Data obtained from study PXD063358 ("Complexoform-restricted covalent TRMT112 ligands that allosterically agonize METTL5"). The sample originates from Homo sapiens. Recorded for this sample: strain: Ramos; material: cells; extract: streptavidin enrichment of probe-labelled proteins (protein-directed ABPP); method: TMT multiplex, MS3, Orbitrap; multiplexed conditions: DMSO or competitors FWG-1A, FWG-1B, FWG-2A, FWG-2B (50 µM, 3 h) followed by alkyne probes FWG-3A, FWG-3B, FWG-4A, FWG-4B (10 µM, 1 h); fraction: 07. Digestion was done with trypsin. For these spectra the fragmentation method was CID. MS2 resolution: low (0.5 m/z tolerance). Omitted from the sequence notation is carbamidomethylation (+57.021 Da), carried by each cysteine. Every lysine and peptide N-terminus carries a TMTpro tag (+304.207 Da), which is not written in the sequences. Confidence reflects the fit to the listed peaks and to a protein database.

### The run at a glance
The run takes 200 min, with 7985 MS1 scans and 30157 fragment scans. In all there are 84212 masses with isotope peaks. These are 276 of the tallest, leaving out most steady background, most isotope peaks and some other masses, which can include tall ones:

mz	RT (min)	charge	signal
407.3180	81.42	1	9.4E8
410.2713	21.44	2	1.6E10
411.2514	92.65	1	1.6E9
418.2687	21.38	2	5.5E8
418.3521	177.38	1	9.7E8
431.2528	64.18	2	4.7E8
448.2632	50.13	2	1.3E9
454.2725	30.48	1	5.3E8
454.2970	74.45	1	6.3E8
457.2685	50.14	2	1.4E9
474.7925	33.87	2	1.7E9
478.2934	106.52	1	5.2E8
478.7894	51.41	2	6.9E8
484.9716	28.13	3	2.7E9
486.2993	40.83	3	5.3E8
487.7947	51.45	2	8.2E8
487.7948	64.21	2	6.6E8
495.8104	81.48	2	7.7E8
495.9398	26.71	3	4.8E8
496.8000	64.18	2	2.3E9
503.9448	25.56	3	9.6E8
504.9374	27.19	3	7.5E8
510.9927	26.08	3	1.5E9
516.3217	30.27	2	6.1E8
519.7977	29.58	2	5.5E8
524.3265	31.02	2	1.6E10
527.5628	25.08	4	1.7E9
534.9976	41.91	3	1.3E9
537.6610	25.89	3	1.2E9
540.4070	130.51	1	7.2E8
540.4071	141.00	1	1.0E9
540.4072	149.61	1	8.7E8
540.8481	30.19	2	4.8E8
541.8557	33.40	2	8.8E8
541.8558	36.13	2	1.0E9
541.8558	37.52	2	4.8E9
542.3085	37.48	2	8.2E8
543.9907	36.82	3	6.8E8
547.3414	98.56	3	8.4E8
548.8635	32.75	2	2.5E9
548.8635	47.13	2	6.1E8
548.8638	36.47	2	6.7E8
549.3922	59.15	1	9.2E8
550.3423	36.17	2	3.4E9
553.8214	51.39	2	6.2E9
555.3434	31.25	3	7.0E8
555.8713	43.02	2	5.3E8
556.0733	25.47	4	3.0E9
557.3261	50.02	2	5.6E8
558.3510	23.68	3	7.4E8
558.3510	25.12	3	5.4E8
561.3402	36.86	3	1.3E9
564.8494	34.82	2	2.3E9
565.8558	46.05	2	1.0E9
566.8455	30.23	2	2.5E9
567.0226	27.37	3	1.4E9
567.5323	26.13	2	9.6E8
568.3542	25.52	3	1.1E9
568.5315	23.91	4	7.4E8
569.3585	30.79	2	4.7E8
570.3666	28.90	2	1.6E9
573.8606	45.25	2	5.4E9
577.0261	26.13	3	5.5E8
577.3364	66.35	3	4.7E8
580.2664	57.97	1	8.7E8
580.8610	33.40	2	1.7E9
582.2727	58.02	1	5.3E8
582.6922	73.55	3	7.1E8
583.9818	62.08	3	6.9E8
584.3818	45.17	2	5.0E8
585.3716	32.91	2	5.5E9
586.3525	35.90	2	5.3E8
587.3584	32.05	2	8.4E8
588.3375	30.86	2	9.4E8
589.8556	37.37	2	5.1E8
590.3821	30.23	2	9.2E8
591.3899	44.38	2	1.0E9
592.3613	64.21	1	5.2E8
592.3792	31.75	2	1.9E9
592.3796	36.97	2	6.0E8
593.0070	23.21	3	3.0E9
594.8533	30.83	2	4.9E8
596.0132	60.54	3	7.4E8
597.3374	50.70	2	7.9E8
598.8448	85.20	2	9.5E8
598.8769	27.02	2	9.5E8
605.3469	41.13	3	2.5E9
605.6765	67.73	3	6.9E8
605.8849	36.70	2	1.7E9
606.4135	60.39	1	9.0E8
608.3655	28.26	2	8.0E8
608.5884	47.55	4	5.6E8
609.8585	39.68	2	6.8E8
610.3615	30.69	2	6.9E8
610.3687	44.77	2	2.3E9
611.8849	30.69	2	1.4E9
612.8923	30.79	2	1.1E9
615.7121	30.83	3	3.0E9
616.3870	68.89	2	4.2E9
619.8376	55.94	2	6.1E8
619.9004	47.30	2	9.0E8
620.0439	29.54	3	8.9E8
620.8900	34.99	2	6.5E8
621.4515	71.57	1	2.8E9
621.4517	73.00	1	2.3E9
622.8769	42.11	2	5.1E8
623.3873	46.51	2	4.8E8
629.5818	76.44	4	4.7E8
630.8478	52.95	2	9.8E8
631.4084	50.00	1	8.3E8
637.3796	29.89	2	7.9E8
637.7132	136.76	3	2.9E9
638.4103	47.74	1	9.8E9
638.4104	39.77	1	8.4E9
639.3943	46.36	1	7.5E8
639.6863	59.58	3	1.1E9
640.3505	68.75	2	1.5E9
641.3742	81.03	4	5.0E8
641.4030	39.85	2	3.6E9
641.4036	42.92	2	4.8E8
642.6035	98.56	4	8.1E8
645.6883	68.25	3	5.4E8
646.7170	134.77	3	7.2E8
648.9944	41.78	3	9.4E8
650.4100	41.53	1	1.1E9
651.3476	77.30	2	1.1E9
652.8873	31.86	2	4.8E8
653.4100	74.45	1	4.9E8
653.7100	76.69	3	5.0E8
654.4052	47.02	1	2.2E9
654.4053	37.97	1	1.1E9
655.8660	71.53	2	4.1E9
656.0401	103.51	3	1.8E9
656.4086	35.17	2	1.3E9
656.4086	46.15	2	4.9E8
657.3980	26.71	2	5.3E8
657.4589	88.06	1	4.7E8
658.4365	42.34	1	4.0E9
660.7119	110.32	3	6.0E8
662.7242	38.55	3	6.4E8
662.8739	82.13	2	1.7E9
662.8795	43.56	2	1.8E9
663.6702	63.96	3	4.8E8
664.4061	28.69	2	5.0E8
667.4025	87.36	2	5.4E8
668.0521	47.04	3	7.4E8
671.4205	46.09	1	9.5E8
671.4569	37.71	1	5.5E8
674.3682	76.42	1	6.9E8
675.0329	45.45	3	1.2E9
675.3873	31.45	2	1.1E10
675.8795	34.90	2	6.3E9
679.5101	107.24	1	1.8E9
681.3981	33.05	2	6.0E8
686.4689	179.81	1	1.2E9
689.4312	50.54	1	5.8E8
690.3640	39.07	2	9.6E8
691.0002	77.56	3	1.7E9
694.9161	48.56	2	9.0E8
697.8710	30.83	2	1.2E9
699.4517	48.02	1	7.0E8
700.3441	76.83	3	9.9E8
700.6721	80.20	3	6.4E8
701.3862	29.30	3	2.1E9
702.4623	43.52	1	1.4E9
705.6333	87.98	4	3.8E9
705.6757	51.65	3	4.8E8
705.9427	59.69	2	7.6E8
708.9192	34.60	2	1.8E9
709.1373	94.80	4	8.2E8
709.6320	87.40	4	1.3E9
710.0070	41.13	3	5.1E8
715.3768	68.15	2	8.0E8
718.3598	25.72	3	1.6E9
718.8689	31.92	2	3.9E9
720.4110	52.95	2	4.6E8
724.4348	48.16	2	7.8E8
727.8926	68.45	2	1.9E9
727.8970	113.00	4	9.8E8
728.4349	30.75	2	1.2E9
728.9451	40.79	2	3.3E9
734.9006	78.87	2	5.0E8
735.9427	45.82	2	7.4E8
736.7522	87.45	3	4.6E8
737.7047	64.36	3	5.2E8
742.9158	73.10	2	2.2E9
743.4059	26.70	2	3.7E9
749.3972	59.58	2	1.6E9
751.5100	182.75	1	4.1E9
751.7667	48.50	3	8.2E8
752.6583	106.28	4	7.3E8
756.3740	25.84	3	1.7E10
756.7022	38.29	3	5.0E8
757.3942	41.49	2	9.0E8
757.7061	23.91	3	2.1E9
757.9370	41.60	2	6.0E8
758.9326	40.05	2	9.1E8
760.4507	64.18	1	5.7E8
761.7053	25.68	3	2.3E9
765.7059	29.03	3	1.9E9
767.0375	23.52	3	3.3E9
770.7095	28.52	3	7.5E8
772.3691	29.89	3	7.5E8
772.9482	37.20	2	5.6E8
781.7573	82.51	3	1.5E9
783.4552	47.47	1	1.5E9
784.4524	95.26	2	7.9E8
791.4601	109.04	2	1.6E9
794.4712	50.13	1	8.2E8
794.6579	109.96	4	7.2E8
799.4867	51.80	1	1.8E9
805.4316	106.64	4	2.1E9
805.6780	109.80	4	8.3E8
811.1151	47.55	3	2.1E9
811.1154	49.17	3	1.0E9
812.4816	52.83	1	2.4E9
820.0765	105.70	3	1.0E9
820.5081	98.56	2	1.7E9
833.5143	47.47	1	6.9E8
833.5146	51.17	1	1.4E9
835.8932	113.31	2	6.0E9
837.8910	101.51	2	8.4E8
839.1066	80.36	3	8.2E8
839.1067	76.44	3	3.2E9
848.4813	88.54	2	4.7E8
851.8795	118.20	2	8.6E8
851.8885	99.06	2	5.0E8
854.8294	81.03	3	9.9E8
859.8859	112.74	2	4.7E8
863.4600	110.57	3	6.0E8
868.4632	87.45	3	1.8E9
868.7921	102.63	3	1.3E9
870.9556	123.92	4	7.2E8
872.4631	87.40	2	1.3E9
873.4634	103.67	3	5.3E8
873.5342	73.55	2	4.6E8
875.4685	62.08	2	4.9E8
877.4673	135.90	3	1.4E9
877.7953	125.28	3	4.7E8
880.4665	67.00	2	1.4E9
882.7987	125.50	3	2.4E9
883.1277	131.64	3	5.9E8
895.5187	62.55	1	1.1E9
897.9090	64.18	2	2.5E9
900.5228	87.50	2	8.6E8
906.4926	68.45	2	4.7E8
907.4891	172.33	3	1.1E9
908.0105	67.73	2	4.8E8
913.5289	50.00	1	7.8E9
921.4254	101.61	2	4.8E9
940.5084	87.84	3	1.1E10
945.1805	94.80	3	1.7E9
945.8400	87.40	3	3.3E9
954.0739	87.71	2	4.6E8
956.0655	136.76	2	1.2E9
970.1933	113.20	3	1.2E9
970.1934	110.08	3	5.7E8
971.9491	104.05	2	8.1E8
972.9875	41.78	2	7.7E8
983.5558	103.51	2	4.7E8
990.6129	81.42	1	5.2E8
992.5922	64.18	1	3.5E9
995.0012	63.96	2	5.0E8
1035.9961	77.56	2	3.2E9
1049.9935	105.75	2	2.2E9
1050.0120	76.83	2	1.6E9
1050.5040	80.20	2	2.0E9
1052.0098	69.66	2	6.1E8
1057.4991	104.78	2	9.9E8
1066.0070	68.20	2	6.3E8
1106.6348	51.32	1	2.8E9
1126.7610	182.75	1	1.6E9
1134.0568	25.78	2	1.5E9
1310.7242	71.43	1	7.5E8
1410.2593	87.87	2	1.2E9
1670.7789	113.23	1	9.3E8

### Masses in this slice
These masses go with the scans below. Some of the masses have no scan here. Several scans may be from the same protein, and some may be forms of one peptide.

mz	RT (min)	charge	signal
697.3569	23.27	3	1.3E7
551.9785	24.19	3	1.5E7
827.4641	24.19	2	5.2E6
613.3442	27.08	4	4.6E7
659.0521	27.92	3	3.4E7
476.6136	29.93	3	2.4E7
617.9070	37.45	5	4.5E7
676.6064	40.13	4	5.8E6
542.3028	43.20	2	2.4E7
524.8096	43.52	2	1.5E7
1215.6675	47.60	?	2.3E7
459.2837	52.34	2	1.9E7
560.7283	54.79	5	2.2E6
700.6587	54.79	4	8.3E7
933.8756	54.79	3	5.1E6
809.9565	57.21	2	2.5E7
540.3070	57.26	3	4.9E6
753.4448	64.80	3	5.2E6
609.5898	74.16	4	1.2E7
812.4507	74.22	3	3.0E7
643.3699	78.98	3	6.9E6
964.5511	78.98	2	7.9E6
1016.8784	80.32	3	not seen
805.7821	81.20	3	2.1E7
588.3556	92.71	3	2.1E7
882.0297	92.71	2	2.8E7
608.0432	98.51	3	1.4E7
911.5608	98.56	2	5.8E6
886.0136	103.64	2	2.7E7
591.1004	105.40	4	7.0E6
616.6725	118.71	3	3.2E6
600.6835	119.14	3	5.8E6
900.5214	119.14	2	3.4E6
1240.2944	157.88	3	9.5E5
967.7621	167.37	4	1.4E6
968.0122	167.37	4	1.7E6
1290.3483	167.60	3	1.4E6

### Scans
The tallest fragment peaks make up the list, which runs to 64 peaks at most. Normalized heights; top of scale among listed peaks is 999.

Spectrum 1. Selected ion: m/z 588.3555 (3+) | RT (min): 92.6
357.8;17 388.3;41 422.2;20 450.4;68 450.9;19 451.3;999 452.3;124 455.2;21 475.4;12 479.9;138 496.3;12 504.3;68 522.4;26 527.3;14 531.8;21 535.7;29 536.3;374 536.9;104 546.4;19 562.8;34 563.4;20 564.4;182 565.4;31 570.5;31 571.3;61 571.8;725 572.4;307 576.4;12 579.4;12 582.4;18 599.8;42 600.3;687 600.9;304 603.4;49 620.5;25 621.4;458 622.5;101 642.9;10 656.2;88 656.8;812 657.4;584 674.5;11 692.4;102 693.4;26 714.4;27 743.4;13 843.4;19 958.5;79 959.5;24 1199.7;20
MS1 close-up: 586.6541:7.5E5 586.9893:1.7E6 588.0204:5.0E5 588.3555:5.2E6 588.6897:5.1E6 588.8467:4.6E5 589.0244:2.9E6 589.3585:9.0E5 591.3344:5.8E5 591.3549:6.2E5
First choice: AQPLEDLAGLK, 0.99
From: Proliferation marker protein Ki-67 (MKI67, P46013)
Peak identities:
m/z 451.3: y1
m/z 656.8: b10++
m/z 571.8: b8++
m/z 600.3: b9++
m/z 621.4: y3
m/z 536.3: b7++
m/z 564.4: y2
m/z 479.9: b6++
m/z 452.3: y1 13C
m/z 692.4: y4
m/z 622.5: y3 13C
m/z 958.5: b6
m/z 504.3: b2
m/z 603.4: y3-H2O
m/z 562.8: b8-H2O++
m/z 565.4: y2 13C
m/z 714.4: b4
m/z 693.4: y4 13C
m/z 959.5: b6 13C
m/z 1199.7: b9

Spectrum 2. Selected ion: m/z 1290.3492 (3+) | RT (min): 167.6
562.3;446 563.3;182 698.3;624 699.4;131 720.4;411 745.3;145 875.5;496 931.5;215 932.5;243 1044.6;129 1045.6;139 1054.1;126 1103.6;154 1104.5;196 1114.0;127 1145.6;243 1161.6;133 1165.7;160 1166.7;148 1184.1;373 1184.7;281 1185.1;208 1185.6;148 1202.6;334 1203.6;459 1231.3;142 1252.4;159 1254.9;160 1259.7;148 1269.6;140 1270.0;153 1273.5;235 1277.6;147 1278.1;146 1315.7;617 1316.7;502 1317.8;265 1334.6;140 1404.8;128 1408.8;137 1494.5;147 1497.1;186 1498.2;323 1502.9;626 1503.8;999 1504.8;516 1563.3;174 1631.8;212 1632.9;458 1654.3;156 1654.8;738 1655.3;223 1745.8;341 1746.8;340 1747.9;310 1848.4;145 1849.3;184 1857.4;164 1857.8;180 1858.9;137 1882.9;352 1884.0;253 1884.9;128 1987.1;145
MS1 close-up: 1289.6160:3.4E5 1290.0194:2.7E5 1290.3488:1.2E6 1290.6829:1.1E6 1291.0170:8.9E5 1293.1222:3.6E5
First choice: GSIPTDVEVLPTETEIHNEPFLTLWLTQVER via the M+1 peak, 0.55; else GSIPTDVEVLPTETEIHN[Deamidated]EPFLTLWLTQVER, 0.35
A deamidated peptide is hard to tell from a heavier isotope of the unmodified one.
From: Proliferation marker protein Ki-67 (MKI67, P46013)
Peak identities, taking the likeliest candidate:
m/z 1502.9: y12
m/z 1315.7: b10
m/z 1316.7: b10 13C
m/z 875.5: b6
m/z 562.3: b3
m/z 1184.1: b19++
m/z 1882.9: y15
m/z 1745.8: y14
m/z 1746.8: y14 13C
m/z 1202.6: b9
m/z 1184.7: b9-H2O
m/z 1884.0: y15 13C
m/z 1145.6: y9
m/z 931.5: y7
m/z 1631.8: y13
m/z 1104.5: y18-H2O++
m/z 1497.1: y25++
m/z 563.3: b3 13C
m/z 1654.3: y28++
m/z 1103.6: b8
m/z 1277.6: y21++
m/z 745.3: y6
m/z 1044.6: y8
m/z 1114.0: y18++

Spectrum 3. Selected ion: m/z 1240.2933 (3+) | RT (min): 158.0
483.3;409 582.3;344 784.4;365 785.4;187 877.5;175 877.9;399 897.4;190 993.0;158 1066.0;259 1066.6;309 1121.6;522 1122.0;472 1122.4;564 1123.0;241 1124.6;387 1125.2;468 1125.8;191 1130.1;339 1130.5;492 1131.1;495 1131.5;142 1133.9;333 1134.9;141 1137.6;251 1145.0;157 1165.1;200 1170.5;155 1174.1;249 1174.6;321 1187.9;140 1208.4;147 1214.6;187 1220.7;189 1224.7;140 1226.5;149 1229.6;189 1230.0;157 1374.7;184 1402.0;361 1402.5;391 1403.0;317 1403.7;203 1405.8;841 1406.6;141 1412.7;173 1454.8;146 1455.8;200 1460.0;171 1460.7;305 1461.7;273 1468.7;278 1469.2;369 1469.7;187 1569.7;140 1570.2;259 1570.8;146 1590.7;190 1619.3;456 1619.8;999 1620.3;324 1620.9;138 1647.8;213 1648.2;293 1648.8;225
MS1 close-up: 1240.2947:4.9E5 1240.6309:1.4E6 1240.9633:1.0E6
First choice: ILHTLLASGEDALDFTQESEPSYISDVGPPGR, 0.90
From: Nuclear pore complex protein Nup93 (NUP93, Q8N1F7)
Peak identities:
m/z 1619.3: b27++
m/z 483.3: y5
m/z 877.9: b14++
m/z 784.4: y8
m/z 582.3: y6
m/z 1130.1: b18++
m/z 1066.6: b7
m/z 1460.7: y14
m/z 1468.7: b24++
m/z 1461.7: y14 13C
m/z 1066.0: b17++
m/z 1174.1: b19++
m/z 1647.8: b28++
m/z 1165.1: b19-NH3++ or b19-H2O++
m/z 897.4: y9
m/z 785.4: y8 13C
m/z 1226.5: y12-H2O
m/z 1454.8: b11
m/z 1569.7: b26++

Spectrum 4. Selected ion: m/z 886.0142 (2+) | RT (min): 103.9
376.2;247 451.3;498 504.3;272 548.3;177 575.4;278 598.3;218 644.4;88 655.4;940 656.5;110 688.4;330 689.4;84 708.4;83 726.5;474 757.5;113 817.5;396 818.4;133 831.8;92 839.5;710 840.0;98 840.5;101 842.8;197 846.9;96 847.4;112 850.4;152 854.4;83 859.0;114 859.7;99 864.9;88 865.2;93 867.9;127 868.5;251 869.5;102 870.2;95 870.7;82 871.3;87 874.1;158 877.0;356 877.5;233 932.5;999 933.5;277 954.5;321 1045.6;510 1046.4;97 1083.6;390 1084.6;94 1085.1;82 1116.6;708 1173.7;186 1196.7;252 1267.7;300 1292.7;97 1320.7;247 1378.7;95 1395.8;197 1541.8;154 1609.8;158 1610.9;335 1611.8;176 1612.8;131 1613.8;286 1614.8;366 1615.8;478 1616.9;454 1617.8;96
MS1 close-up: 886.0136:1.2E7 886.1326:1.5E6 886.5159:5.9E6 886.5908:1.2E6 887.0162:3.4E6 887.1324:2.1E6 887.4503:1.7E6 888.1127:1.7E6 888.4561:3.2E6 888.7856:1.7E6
First choice: AQALEDLAGFK, 0.50; else AQAIEDLAGFK, 0.50
I/L variants: identical fragment masses.
From: Proliferation marker protein Ki-67 (MKI67, P46013)
Peak identities, taking the likeliest candidate:
m/z 932.5: b6
m/z 655.4: y3
m/z 839.5: y5
m/z 1116.6: b8
m/z 1045.6: b7
m/z 451.3: y1
m/z 726.5: y4
m/z 817.5: b5
m/z 1083.6: y7
m/z 877.0: parent-H2O++
m/z 688.4: b4
m/z 954.5: y6
m/z 1267.7: y9
m/z 575.4: b3
m/z 933.5: b6 13C
m/z 504.3: b2
m/z 1196.7: y8
m/z 1320.7: b10
m/z 376.2: b1
m/z 598.3: y2
m/z 1395.8: y10
m/z 1173.7: b9
m/z 818.4: b5 13C
m/z 656.5: y3 13C
m/z 1046.4: b7 13C
m/z 1292.7: a10
m/z 1378.7: y10-NH3
m/z 1084.6: y7 13C
m/z 689.4: b4 13C
m/z 708.4: y4-H2O

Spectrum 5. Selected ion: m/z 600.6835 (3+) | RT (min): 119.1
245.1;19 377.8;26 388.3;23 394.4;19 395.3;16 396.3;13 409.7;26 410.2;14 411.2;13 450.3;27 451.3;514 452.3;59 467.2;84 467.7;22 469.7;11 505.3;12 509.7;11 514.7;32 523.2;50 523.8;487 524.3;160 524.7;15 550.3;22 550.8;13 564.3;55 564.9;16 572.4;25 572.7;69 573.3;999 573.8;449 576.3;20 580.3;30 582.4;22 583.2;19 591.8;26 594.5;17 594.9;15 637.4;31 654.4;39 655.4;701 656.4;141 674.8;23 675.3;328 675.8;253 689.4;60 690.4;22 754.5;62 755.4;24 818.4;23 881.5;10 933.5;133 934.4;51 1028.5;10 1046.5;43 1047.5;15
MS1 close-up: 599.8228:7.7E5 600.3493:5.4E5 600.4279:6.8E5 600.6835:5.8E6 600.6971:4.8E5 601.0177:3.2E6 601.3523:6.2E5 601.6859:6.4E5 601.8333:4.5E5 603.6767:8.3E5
First choice: AEALEDLVGFK, 0.99
From: Proliferation marker protein Ki-67 (MKI67, P46013)
Peak identities:
m/z 573.3: b8++
m/z 655.4: y3
m/z 451.3: y1
m/z 523.8: b7++
m/z 675.3: b10++
m/z 656.4: y3 13C
m/z 933.5: b6
m/z 467.2: b6++
m/z 754.5: y4
m/z 689.4: b4
m/z 452.3: y1 13C
m/z 564.3: b8-H2O++
m/z 934.4: b6 13C
m/z 1046.5: b7
m/z 637.4: y3-H2O
m/z 580.3: y2-H2O
m/z 377.8: y4++
m/z 409.7: b5++
m/z 755.4: y4 13C
m/z 818.4: b5
m/z 690.4: b4 13C
m/z 1047.5: b7 13C

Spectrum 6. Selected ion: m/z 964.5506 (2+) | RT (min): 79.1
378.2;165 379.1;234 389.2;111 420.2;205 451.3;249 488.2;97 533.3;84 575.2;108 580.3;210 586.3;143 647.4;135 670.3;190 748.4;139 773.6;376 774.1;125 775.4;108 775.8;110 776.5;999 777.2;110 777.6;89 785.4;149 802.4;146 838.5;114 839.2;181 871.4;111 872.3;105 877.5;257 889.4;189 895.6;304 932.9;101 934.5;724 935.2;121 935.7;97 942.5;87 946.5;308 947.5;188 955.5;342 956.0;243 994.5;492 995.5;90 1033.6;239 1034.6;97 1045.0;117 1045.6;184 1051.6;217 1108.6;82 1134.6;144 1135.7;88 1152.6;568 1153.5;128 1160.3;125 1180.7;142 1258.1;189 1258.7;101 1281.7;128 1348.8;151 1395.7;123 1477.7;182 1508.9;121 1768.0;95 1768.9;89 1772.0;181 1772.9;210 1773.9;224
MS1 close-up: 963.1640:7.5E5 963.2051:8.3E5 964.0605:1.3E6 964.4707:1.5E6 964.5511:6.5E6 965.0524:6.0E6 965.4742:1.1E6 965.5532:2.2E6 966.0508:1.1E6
First choice: DINTFVGTPVEK, 0.99
From: Proliferation marker protein Ki-67 (MKI67, P46013)
Peak identities:
m/z 776.5: y4
m/z 934.5: y6
m/z 1152.6: b8
m/z 994.5: b6
m/z 955.5: parent-H2O++
m/z 895.6: b5
m/z 877.5: y5 or b5-H2O
m/z 451.3: y1
m/z 1033.6: y7
m/z 1051.6: b7
m/z 580.3: y2
m/z 420.2: b1
m/z 1477.7: b11
m/z 1348.8: b10
m/z 1134.6: b8-H2O
m/z 1180.7: y8
m/z 748.4: b4
m/z 647.4: b3
m/z 1153.5: b8 13C
m/z 1281.7: y9
m/z 1395.7: y10
m/z 1508.9: y11
m/z 995.5: b6 13C
m/z 1135.7: b8-H2O 13C
m/z 533.3: b2

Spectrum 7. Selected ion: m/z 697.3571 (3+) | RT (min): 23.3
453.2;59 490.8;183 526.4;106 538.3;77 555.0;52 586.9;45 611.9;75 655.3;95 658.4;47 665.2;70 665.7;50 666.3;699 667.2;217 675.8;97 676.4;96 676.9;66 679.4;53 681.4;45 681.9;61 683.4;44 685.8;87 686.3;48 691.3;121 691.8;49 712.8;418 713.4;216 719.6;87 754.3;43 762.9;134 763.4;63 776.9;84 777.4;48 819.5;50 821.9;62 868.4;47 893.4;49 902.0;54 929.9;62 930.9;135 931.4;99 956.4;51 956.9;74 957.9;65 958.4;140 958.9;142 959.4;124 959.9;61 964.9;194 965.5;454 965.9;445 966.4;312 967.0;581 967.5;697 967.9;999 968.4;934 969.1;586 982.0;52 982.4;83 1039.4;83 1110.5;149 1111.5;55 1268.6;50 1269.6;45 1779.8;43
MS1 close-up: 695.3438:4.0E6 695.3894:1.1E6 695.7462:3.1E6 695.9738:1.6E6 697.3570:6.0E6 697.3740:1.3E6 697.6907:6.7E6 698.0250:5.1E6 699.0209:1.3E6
First choice: GKGEAGNSDSMCLR, 0.99
From: Proliferation marker protein Ki-67 (MKI67, P46013)
Peak identities:
m/z 666.3: y5
m/z 712.8: b9++
m/z 667.2: y5 13C
m/z 490.8: b4++
m/z 1110.5: y10
m/z 958.9: b13++
m/z 691.3: parent-H2O+++
m/z 526.4: b5++
m/z 655.3: b8++
m/z 1039.4: y9
m/z 982.4: y8
m/z 763.4: y6-H2O
m/z 821.9: b11++
m/z 1111.5: y10 13C
m/z 902.0: b12++
m/z 555.0: b6++
m/z 868.4: y7

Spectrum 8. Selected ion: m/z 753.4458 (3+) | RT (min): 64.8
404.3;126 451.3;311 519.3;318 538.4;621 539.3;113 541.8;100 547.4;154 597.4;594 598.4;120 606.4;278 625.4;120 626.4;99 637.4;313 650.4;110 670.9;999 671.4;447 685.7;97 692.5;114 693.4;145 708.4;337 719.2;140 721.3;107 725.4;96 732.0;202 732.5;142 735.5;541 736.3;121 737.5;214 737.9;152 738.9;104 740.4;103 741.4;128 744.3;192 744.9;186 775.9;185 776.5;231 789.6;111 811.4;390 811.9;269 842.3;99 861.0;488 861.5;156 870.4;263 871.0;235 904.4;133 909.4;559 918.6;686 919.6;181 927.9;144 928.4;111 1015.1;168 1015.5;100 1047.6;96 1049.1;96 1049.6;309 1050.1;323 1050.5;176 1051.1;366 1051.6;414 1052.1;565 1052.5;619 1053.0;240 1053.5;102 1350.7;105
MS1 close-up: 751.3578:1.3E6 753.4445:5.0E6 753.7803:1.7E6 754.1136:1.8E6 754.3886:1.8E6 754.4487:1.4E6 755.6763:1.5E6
First choice: VDMKEEPLAVSK, 0.99
From: Proliferation marker protein Ki-67 (MKI67, P46013)
Peak identities:
m/z 670.9: b6++
m/z 918.6: y6
m/z 538.4: y2
m/z 861.0: b10++
m/z 811.4: b9++
m/z 708.4: y4
m/z 519.3: b2
m/z 637.4: y3
m/z 451.3: y1
m/z 606.4: b5++
m/z 870.4: y10++
m/z 775.9: b8++
m/z 919.6: y6 13C
m/z 927.9: y11++
m/z 719.2: b7++
m/z 904.4: b11++
m/z 404.3: b1
m/z 539.3: y2 13C
m/z 650.4: b3
m/z 541.8: b4++
m/z 1047.6: y7

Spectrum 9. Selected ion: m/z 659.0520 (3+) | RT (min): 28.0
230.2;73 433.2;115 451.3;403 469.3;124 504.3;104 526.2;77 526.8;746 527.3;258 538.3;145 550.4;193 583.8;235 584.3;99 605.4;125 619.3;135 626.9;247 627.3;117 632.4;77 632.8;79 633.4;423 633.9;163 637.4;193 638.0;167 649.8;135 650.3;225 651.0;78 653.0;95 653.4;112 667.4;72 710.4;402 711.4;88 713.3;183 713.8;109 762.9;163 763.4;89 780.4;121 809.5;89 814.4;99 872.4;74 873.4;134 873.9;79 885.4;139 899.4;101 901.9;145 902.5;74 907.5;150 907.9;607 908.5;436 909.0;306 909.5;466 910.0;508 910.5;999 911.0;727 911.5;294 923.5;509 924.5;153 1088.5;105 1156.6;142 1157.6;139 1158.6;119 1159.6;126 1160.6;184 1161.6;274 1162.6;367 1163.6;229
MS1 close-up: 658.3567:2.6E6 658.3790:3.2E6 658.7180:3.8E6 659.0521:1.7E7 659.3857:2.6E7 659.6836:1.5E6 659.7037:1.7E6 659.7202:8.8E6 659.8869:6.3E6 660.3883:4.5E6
First choice: KAEDNVCVK, 0.99
From: Proliferation marker protein Ki-67 (MKI67, P46013)
Peak identities:
m/z 526.8: b4++
m/z 923.5: y5
m/z 909.5: a3
m/z 633.4: b6++
m/z 451.3: y1
m/z 710.4: y3
m/z 583.8: b5++
m/z 550.4: y2
m/z 713.3: b7++
m/z 762.9: b8++
m/z 924.5: y5 13C
m/z 469.3: b3++
m/z 433.2: y1-H2O
m/z 653.4: parent-H2O+++
m/z 809.5: y4
m/z 711.4: y3 13C

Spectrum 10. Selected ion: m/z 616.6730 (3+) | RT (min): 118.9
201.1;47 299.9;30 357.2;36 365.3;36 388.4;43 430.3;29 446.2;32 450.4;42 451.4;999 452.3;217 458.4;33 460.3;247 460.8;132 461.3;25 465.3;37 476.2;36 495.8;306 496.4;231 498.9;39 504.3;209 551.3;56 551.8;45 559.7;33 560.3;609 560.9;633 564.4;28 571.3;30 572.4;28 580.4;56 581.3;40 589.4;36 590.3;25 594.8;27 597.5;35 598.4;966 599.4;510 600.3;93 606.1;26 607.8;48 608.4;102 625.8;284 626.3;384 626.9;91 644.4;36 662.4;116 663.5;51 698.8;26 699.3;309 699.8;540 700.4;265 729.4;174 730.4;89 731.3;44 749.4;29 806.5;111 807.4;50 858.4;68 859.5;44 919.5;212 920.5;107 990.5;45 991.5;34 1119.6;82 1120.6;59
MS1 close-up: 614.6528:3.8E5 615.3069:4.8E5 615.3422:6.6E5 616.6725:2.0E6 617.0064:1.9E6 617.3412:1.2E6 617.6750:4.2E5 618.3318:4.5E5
First choice: EDLSGIAEMFK, 0.99
From: Proliferation marker protein Ki-67 (MKI67, P46013)
Peak identities:
m/z 451.4: y1
m/z 598.4: y2
m/z 560.3: b8++
m/z 699.8: b10++
m/z 495.8: b7++
m/z 625.8: b9++
m/z 460.3: b6++
m/z 452.3: y1 13C
m/z 919.5: b6
m/z 729.4: y3
m/z 662.4: b3
m/z 806.5: b5
m/z 920.5: b6 13C
m/z 730.4: y3 13C
m/z 1119.6: b8
m/z 858.4: y4
m/z 1120.6: b8 13C
m/z 580.4: y2-H2O
m/z 663.5: b3 13C
m/z 807.4: b5 13C
m/z 990.5: b7
m/z 859.5: y4 13C
m/z 465.3: y5++
m/z 644.4: b3-H2O
m/z 365.3: y3++
m/z 991.5: b7 13C
m/z 299.9: y2++
m/z 749.4: b4

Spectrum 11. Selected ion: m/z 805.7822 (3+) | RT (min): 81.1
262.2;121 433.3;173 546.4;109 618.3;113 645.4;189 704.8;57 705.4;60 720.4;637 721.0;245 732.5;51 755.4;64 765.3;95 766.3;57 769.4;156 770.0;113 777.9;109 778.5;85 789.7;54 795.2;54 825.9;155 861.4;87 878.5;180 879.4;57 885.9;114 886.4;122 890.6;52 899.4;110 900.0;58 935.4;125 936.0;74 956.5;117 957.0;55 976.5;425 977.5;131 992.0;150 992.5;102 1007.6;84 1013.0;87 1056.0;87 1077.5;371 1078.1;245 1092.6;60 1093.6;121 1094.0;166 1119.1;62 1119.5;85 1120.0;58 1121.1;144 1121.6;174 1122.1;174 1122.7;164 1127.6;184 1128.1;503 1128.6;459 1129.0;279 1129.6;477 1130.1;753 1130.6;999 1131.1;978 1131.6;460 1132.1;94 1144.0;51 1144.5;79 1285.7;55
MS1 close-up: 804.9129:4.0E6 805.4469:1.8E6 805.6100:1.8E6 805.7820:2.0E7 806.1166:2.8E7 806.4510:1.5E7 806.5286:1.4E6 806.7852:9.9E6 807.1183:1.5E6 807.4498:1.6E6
First choice: QIVSEDKELFNLESR, 0.99
From: Protein Mis18-alpha (MIS18A, Q9NYP9)
Peak identities:
m/z 720.4: y9++
m/z 976.5: b6
m/z 1077.5: b13++
m/z 645.4: b3
m/z 878.5: y7
m/z 1121.6: b14++
m/z 433.3: b1
m/z 825.9: b9++
m/z 992.0: y14++
m/z 977.5: b6 13C
m/z 935.4: y13++
m/z 886.4: y12++
m/z 262.2: y2
m/z 956.5: b11++
m/z 618.3: y5
m/z 899.4: b10++
m/z 546.4: b2
m/z 777.9: y10++
m/z 765.3: y6
m/z 861.4: b5
m/z 1013.0: b12++
m/z 1007.6: y8
m/z 705.4: b7++
m/z 766.3: y6 13C
m/z 879.4: y7 13C
m/z 890.6: b10-H2O++
m/z 732.5: b4

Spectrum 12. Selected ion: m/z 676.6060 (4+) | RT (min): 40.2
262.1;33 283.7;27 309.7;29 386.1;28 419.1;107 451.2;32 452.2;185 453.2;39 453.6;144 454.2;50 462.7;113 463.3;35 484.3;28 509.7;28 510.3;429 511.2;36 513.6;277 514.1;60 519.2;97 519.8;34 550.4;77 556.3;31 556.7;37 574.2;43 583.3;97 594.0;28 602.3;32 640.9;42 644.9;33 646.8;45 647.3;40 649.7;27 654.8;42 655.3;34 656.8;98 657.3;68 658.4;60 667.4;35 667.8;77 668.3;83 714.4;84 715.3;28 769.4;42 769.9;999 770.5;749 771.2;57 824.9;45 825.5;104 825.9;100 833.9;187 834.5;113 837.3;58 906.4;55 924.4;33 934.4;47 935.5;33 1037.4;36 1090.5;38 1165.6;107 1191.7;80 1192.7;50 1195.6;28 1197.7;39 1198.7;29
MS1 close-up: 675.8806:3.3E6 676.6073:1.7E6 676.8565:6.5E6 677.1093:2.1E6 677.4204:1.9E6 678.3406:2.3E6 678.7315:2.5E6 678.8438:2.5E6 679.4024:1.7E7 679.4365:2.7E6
First choice: M[Oxidation]PCQSLQPEPINTPTHTK, 0.90
From: Proliferation marker protein Ki-67 (MKI67, P46013)
Peak identities:
m/z 769.9: y11++
m/z 513.6: y11+++
m/z 833.9: y12++
m/z 452.2: b1
m/z 462.7: b5++
m/z 419.1: b4++
m/z 1165.6: b7
m/z 825.5: y12-NH3++ or y12-H2O++
m/z 656.8: y9++
m/z 519.2: b6++
m/z 583.3: b7++
m/z 837.3: b4
m/z 906.4: b5-H2O
m/z 1197.7: y8-H2O
m/z 453.2: b1 13C
m/z 1037.4: b6
m/z 924.4: b5
m/z 451.2: y1
m/z 1198.7: y8-H2O 13C

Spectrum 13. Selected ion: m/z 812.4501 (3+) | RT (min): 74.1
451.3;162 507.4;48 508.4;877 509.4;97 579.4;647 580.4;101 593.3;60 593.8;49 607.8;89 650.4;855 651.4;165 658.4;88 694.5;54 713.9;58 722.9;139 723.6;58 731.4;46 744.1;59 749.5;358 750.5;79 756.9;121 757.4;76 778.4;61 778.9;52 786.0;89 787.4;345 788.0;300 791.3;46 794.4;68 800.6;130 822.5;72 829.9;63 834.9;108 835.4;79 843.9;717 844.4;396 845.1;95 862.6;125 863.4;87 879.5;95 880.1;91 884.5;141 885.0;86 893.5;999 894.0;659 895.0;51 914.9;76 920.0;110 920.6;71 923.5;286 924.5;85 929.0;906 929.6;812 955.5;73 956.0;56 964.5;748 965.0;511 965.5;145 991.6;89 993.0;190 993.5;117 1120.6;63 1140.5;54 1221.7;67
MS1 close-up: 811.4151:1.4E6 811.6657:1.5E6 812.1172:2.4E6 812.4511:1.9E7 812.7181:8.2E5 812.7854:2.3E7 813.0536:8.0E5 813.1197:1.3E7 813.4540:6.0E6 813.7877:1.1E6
First choice: ELFQTPGHTEELVAAGK, 0.99
From: Proliferation marker protein Ki-67 (MKI67, P46013)
Peak identities:
m/z 893.5: b13++
m/z 929.0: b14++
m/z 508.4: y2
m/z 650.4: y4
m/z 964.5: b15++
m/z 843.9: b12++
m/z 579.4: y3
m/z 749.5: y5
m/z 787.4: b11++
m/z 923.5: b5
m/z 651.4: y4 13C
m/z 451.3: y1
m/z 884.5: b13-H2O++
m/z 722.9: b10++
m/z 862.6: y6
m/z 756.9: y12++
m/z 920.0: b14-H2O++
m/z 580.4: y3 13C
m/z 509.4: y2 13C
m/z 607.8: b8++
m/z 991.6: y7
m/z 658.4: b9++
m/z 863.4: y6 13C
m/z 924.5: b5 13C
m/z 750.5: y5 13C
m/z 822.5: b4
m/z 1221.7: y9
m/z 1120.6: y8
m/z 778.4: b11-H2O++
m/z 713.9: b10-H2O++
m/z 694.5: b3

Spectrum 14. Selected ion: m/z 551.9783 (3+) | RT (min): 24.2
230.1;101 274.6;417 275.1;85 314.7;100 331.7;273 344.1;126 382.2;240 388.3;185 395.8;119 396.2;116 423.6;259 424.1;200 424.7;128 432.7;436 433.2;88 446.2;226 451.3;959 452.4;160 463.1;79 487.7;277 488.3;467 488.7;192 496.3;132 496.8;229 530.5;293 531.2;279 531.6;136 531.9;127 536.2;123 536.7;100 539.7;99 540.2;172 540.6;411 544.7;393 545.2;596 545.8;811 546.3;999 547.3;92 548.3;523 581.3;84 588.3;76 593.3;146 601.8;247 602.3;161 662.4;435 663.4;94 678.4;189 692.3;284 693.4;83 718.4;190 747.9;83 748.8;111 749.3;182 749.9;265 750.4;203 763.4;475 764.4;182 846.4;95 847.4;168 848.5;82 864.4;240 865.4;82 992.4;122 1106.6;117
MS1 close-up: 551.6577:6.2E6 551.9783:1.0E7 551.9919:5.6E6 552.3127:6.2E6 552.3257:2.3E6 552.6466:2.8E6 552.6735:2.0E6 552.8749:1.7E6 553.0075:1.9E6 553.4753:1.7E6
First choice: AGCVATQNPK, 0.99
From: C-myc promoter-binding protein (DENND4A, Q7Z401)
Peak identities:
m/z 546.3: parent-H2O+++
m/z 451.3: y1
m/z 548.3: y2
m/z 763.4: b5
m/z 432.7: b6++
m/z 662.4: y3
m/z 274.6: y2++
m/z 544.7: b8-H2O++
m/z 692.3: b4
m/z 487.7: b7-H2O++
m/z 331.7: y3++
m/z 864.4: b6
m/z 382.2: b5++
m/z 496.8: b7++
m/z 446.2: y5++
m/z 764.4: b5 13C
m/z 602.3: b9++ or y8-H2O++
m/z 452.4: y1 13C
m/z 593.3: b3
m/z 992.4: b7
m/z 395.8: y4++
m/z 1106.6: b8
m/z 846.4: b6-H2O
m/z 663.4: y3 13C
m/z 693.4: b4 13C
m/z 865.4: b6 13C

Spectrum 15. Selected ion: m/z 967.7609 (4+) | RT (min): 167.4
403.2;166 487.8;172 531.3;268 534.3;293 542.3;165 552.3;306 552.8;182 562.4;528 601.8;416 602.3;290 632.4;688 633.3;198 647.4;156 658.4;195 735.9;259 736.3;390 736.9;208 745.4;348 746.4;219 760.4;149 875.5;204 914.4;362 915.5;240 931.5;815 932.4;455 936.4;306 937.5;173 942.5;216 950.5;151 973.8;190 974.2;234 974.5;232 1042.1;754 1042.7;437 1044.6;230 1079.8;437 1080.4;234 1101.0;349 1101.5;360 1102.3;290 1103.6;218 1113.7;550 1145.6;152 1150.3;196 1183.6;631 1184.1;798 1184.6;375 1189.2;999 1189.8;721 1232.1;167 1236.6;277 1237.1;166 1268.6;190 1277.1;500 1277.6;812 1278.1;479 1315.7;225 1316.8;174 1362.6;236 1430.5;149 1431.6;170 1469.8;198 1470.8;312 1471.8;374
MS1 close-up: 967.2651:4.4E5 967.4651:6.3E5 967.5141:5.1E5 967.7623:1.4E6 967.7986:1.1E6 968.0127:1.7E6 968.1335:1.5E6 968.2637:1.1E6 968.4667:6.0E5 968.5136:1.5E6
First choice: GSIPTDVEVLPTETEIHNEPFLTLWLTQVER, 0.99
From: Proliferation marker protein Ki-67 (MKI67, P46013)
Peak identities:
m/z 931.5: y7
m/z 1277.6: y21++
m/z 1184.1: b19++
m/z 632.4: y5
m/z 1113.7: y18++
m/z 562.4: b3
m/z 932.4: y7 13C
m/z 745.4: y6
m/z 534.3: a3
m/z 531.3: y4
m/z 1362.6: b22++
m/z 974.5: b7
m/z 1044.6: y8
m/z 1315.7: b10
m/z 746.4: y6 13C
m/z 1103.6: b8
m/z 875.5: b6
m/z 633.3: y5 13C
m/z 1469.8: b24++
m/z 1316.8: b10 13C
m/z 1232.1: b20++
m/z 403.2: y3
m/z 1145.6: y9
m/z 760.4: b5

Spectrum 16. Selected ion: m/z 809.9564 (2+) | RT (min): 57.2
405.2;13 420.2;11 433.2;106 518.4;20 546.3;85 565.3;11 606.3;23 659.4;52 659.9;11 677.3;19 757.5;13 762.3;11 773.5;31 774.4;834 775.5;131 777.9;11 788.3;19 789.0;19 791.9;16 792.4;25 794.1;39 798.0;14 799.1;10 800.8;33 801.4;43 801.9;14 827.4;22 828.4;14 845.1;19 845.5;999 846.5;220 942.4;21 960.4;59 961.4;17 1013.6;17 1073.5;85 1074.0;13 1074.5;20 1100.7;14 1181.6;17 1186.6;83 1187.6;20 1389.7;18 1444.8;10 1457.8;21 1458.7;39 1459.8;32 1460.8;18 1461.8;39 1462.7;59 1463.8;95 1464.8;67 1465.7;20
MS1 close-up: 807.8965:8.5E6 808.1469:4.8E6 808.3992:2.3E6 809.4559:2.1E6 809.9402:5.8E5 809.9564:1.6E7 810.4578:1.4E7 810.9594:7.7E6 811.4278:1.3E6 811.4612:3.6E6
First choice: QILDPAASVTGSR, 0.99
From: Proliferation marker protein Ki-67 (MKI67, P46013)
Peak identities:
m/z 845.5: y9
m/z 774.4: b4
m/z 846.5: y9 13C
m/z 775.5: b4 13C
m/z 433.2: b1
m/z 546.3: b2
m/z 1073.5: y11
m/z 1186.6: y12
m/z 960.4: y10
m/z 800.8: parent-H2O++
m/z 606.3: y6
m/z 827.4: y9-H2O
m/z 518.4: a2
m/z 1187.6: y12 13C
m/z 1013.6: b7
m/z 961.4: y10 13C
m/z 420.2: y4
m/z 1444.8: b12

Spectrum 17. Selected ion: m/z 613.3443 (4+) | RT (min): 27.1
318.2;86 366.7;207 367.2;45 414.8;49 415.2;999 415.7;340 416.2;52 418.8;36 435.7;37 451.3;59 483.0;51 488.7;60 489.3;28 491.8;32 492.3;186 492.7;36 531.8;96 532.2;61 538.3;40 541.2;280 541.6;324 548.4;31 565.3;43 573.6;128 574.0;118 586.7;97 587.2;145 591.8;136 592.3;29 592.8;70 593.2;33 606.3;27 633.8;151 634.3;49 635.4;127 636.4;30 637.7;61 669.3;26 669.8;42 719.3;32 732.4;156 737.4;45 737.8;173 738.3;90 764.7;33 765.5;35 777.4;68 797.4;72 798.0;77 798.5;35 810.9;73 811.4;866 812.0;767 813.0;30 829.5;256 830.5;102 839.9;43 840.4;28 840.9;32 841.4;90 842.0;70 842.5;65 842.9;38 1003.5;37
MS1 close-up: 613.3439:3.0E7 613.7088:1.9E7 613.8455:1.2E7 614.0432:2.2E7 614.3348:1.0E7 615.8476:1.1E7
First choice: GNQDKDAHFPPPSK, 0.99
From: OCIA domain-containing protein 2 (OCIAD2, Q56VL3)
Peak identities:
m/z 415.2: y5++
m/z 811.4: b9++
m/z 541.6: b9+++
m/z 829.5: y5
m/z 366.7: y4++
m/z 492.3: b8+++
m/z 737.8: b8++
m/z 732.4: y4
m/z 633.8: b6++
m/z 587.2: b3-NH3
m/z 635.4: y3
m/z 574.0: b10+++
m/z 830.5: y5 13C
m/z 318.2: y3++
m/z 451.3: y1
m/z 538.3: y2
m/z 719.3: b4
m/z 636.4: y3 13C

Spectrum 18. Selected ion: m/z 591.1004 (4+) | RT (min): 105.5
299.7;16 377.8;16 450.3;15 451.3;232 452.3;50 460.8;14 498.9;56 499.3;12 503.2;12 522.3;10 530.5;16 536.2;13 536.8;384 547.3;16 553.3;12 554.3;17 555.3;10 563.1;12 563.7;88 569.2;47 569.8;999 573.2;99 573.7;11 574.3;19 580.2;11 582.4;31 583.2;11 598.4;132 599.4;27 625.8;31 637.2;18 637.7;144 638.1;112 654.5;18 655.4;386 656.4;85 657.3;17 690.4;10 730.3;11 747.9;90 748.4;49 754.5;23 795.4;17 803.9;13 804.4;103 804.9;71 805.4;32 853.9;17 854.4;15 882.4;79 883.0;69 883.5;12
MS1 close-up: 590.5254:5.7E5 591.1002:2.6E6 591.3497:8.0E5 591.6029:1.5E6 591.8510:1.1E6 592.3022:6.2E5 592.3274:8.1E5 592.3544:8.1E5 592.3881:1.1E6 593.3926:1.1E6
Compared with scan 5, the neutral mass is about 561.34 Da heavier. The peaks in common include scan 5's y1, y3 and y4. Moved by the same mass, divided by the ion's charge: that scan's b6++ to 747.9 (b8++ here), b7++ to 804.4 (b9++ here).
First choice: EKAEALEDLVGFK, 0.99
From: Proliferation marker protein Ki-67 (MKI67, P46013)
Peak identities:
m/z 569.8: b5++
m/z 655.4: y3
m/z 451.3: y1
m/z 598.4: y2
m/z 804.4: b9++
m/z 747.9: b8++
m/z 656.4: y3 13C
m/z 882.4: b11++
m/z 452.3: y1 13C
m/z 625.8: b6++
m/z 599.4: y2 13C
m/z 754.5: y4

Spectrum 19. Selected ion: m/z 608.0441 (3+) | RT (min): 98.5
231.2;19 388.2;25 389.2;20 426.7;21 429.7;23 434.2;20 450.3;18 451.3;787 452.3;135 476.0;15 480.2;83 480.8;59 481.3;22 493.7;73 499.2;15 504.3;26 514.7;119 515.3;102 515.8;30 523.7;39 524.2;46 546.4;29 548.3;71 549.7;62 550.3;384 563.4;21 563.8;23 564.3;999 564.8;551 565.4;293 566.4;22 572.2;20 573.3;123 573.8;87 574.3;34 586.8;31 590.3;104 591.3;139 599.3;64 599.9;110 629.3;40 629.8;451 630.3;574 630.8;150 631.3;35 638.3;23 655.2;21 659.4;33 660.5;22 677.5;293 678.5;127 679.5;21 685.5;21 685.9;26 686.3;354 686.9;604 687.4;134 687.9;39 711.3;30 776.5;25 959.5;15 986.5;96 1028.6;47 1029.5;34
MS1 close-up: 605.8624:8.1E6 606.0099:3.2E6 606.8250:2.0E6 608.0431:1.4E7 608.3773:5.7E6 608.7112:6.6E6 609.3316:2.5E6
First choice: EPITDVSVIIK, 0.99
From: C-myc promoter-binding protein (DENND4A, Q7Z401)
Peak identities:
m/z 564.3: y2
m/z 451.3: y1
m/z 686.9: b10++
m/z 630.3: b9++
m/z 677.5: y3
m/z 452.3: y1 13C
m/z 678.5: y3 13C
m/z 573.3: b8++
m/z 514.7: b7-H2O++
m/z 590.3: y8++
m/z 480.2: b6++
m/z 1028.6: b7-H2O
m/z 1029.5: b7-H2O 13C
m/z 546.4: y2-H2O
m/z 776.5: y4
m/z 959.5: b6

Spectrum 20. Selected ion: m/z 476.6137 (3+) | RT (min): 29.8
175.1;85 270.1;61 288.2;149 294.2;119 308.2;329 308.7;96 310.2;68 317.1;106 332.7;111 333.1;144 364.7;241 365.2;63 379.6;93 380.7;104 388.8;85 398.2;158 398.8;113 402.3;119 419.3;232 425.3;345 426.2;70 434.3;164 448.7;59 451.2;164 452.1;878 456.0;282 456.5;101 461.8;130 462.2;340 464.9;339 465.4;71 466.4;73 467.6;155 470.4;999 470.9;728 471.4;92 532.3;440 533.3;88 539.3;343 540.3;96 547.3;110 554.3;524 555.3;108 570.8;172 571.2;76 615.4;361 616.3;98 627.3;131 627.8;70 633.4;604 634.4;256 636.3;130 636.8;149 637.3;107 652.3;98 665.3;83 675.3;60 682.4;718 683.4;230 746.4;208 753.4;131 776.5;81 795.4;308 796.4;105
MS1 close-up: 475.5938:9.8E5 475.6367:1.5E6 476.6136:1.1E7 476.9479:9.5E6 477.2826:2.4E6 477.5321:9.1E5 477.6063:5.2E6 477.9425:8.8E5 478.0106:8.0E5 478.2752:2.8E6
First choice: NLTLQEHLR, 0.99
From: Centrosomal protein of 85 kDa (CEP85, Q6P2H3)
Peak identities:
m/z 470.9: parent-H2O+++
m/z 682.4: y5
m/z 633.4: b3
m/z 554.3: y4
m/z 532.3: b2
m/z 615.4: b3-H2O
m/z 425.3: y3
m/z 795.4: y6
m/z 634.4: b3 13C
m/z 419.3: b1
m/z 683.4: y5 13C
m/z 746.4: b4
m/z 570.8: b7++
m/z 398.2: y6++
m/z 288.2: y2
m/z 627.3: b8++
m/z 555.3: y4 13C
m/z 796.4: y6 13C
m/z 616.3: b3-H2O 13C
m/z 533.3: b2 13C
m/z 175.1: y1
m/z 426.2: y3 13C
m/z 270.1: y2-H2O
m/z 448.7: y7++

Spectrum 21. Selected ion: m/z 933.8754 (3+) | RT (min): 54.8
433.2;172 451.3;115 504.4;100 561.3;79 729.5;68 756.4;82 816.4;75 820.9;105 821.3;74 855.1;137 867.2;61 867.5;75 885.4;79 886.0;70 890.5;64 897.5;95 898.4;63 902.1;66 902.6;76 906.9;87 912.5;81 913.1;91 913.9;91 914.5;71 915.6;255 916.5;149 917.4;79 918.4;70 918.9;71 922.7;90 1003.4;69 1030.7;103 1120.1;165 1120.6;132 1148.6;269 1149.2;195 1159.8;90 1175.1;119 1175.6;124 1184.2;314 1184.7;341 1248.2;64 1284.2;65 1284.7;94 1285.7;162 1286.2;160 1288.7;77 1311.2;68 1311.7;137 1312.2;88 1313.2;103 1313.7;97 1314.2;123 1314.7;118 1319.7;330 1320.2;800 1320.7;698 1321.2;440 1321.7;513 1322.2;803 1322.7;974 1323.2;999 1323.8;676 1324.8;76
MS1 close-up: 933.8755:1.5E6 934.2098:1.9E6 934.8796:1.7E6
First choice: QAGPASVPLRTEEEFKK, 0.99
From: Protein disulfide-isomerase A3 (PDIA3, P30101)
Peak identities:
m/z 1184.7: y16++
m/z 1148.6: y15++
m/z 915.6: b7
m/z 433.2: b1
m/z 1120.1: y14++
m/z 916.5: b7 13C
m/z 1175.1: b16++
m/z 451.3: y1
m/z 820.9: b13++
m/z 1030.7: y3
m/z 504.4: b2
m/z 897.5: b7-H2O
m/z 1159.8: y4
m/z 756.4: b12++
m/z 561.3: b3
m/z 1288.7: y5
m/z 816.4: b6
m/z 729.5: b5

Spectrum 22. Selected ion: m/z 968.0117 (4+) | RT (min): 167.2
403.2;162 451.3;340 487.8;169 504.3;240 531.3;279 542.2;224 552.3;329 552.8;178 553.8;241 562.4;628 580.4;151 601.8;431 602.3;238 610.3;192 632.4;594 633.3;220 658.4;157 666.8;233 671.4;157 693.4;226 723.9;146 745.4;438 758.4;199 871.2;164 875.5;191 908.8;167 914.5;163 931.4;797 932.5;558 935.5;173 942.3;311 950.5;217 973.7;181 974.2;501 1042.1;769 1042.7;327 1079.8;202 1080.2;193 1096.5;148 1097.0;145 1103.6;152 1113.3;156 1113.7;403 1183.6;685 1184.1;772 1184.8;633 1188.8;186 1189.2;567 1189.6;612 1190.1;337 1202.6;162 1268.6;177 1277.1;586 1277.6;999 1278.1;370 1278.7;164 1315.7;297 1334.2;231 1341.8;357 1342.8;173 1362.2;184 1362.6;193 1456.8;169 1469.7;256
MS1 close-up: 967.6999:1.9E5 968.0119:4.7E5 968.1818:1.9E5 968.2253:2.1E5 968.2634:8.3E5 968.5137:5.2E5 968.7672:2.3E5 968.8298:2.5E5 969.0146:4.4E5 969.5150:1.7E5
First choice: GSIPTDVEVLPTETEIHNEPFLTLWLTQVER via the M+1 peak, 0.90; else GSIPTDVEVLPTETEIHN[Deamidated]EPFLTLWLTQVER, 0.05
A deamidated peptide is hard to tell from a heavier isotope of the unmodified one.
From: Proliferation marker protein Ki-67 (MKI67, P46013)
Peak identities, taking the likeliest candidate:
m/z 1277.6: y21++
m/z 931.4: y7
m/z 1184.1: b19++
m/z 562.4: b3
m/z 632.4: y5
m/z 932.5: y7 13C
m/z 745.4: y6
m/z 1113.7: y18++
m/z 942.3: y15++
m/z 1315.7: b10
m/z 531.3: y4
m/z 1469.7: b24++
m/z 633.3: y5 13C
m/z 1362.6: b22++
m/z 875.5: b6
m/z 487.8: b7++
m/z 914.5: y7-NH3
m/z 403.2: y3
m/z 1202.6: b9
m/z 1103.6: b8

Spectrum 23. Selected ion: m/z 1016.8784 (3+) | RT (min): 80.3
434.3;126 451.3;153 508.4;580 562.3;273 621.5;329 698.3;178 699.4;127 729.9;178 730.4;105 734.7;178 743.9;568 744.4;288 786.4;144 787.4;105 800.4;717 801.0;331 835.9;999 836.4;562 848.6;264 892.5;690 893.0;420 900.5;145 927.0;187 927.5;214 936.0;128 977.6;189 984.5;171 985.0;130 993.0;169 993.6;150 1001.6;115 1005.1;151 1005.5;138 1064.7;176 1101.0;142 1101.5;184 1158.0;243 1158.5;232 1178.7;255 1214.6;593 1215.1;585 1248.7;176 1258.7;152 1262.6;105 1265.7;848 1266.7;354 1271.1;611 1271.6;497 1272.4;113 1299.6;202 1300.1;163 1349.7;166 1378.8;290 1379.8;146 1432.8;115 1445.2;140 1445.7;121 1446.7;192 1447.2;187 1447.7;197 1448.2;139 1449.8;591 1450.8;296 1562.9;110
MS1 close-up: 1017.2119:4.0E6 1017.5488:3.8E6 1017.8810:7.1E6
First choice: EQPQLTSTCHIAISNSENLLGK, 0.99
From: Proliferation marker protein Ki-67 (MKI67, P46013)
Peak identities:
m/z 835.9: b12++
m/z 1265.7: y9
m/z 800.4: b11++
m/z 892.5: b13++
m/z 1271.1: b20++
m/z 1214.6: b19++
m/z 1449.8: y11
m/z 508.4: y2
m/z 743.9: b10++
m/z 1266.7: y9 13C
m/z 621.5: y3
m/z 1450.8: y11 13C
m/z 1378.8: y10
m/z 562.3: b2
m/z 848.6: y5
m/z 1178.7: y8
m/z 1158.0: b18++
m/z 1299.6: b21++
m/z 977.6: y6
m/z 927.0: b14-H2O++
m/z 734.7: y4
m/z 1064.7: y7
m/z 1248.7: y9-NH3
m/z 993.0: b15++
m/z 1349.7: b9
m/z 451.3: y1
m/z 1379.8: y10 13C
m/z 900.5: b5
m/z 1101.0: b17++
m/z 936.0: b14++
m/z 434.3: b1
m/z 1001.6: b6
m/z 1432.8: y11-NH3
m/z 1562.9: y12

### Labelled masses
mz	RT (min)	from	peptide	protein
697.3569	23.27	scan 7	GKGEAGNSDSMCLR	MKI67
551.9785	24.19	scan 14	AGCVATQNPK	DENND4A
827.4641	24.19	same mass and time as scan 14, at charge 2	AGCVATQNPK	DENND4A
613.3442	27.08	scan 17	GNQDKDAHFPPPSK	OCIAD2
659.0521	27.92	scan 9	KAEDNVCVK	MKI67
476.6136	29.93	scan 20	NLTLQEHLR	CEP85
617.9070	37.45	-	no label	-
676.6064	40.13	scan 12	M[Oxidation]PCQSLQPEPINTPTHTK	MKI67
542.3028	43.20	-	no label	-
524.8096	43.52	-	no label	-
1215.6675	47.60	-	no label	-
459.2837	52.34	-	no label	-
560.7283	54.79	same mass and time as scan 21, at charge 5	QAGPASVPLRTEEEFKK	PDIA3
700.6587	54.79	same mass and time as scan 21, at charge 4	QAGPASVPLRTEEEFKK	PDIA3
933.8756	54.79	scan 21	QAGPASVPLRTEEEFKK	PDIA3
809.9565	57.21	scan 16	QILDPAASVTGSR	MKI67
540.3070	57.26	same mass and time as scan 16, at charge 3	QILDPAASVTGSR	MKI67
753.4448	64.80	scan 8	VDMKEEPLAVSK	MKI67
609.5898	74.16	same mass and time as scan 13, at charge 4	ELFQTPGHTEELVAAGK	MKI67
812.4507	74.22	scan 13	ELFQTPGHTEELVAAGK	MKI67
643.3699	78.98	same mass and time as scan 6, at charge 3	DINTFVGTPVEK	MKI67
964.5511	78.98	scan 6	DINTFVGTPVEK	MKI67
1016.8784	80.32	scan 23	EQPQLTSTCHIAISNSENLLGK	MKI67
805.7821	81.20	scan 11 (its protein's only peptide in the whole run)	QIVSEDKELFNLESR	MIS18A (rests on one peptide)
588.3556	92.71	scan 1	AQPLEDLAGLK	MKI67
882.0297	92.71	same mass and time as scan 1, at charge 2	AQPLEDLAGLK	MKI67
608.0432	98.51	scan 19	EPITDVSVIIK	DENND4A
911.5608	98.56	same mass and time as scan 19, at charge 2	EPITDVSVIIK	DENND4A
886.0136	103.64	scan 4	AQALEDLAGFK (I or L uncertain)	MKI67
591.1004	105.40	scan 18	EKAEALEDLVGFK	MKI67
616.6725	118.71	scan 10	EDLSGIAEMFK	MKI67
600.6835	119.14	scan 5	AEALEDLVGFK	MKI67
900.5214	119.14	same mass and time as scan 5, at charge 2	AEALEDLVGFK	MKI67
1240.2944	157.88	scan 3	ILHTLLASGEDALDFTQESEPSYISDVGPPGR	NUP93
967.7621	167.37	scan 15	GSIPTDVEVLPTETEIHNEPFLTLWLTQVER	MKI67
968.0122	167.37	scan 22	GSIPTDVEVLPTETEIHNEPFLTLWLTQVER via the M+1 peak	MKI67
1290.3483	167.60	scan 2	GSIPTDVEVLPTETEIHNEPFLTLWLTQVER via the M+1 peak (uncertain)	MKI67

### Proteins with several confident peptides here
- Scans 1, 2, 4, 5, 6, 7, 8, 9, 10, 12, 13, 15, 16, 18, 22 and 23: 14 peptides of Proliferation marker protein Ki-67 (MKI67, P46013). These scans cover residues 424-454, 750-760, 765-786, 1005-1022, 1218-1245, 1461-1471, 1916-1927, 2429-2441, 2489-2500, 2531-2543, 3188-3201 and 3235-3243 of its 3256 residues.
- Scans 14 and 19: 2 peptides of C-myc promoter-binding protein (DENND4A, Q7Z401). These scans cover residues 43-53 and 1135-1144 of its 1863 residues.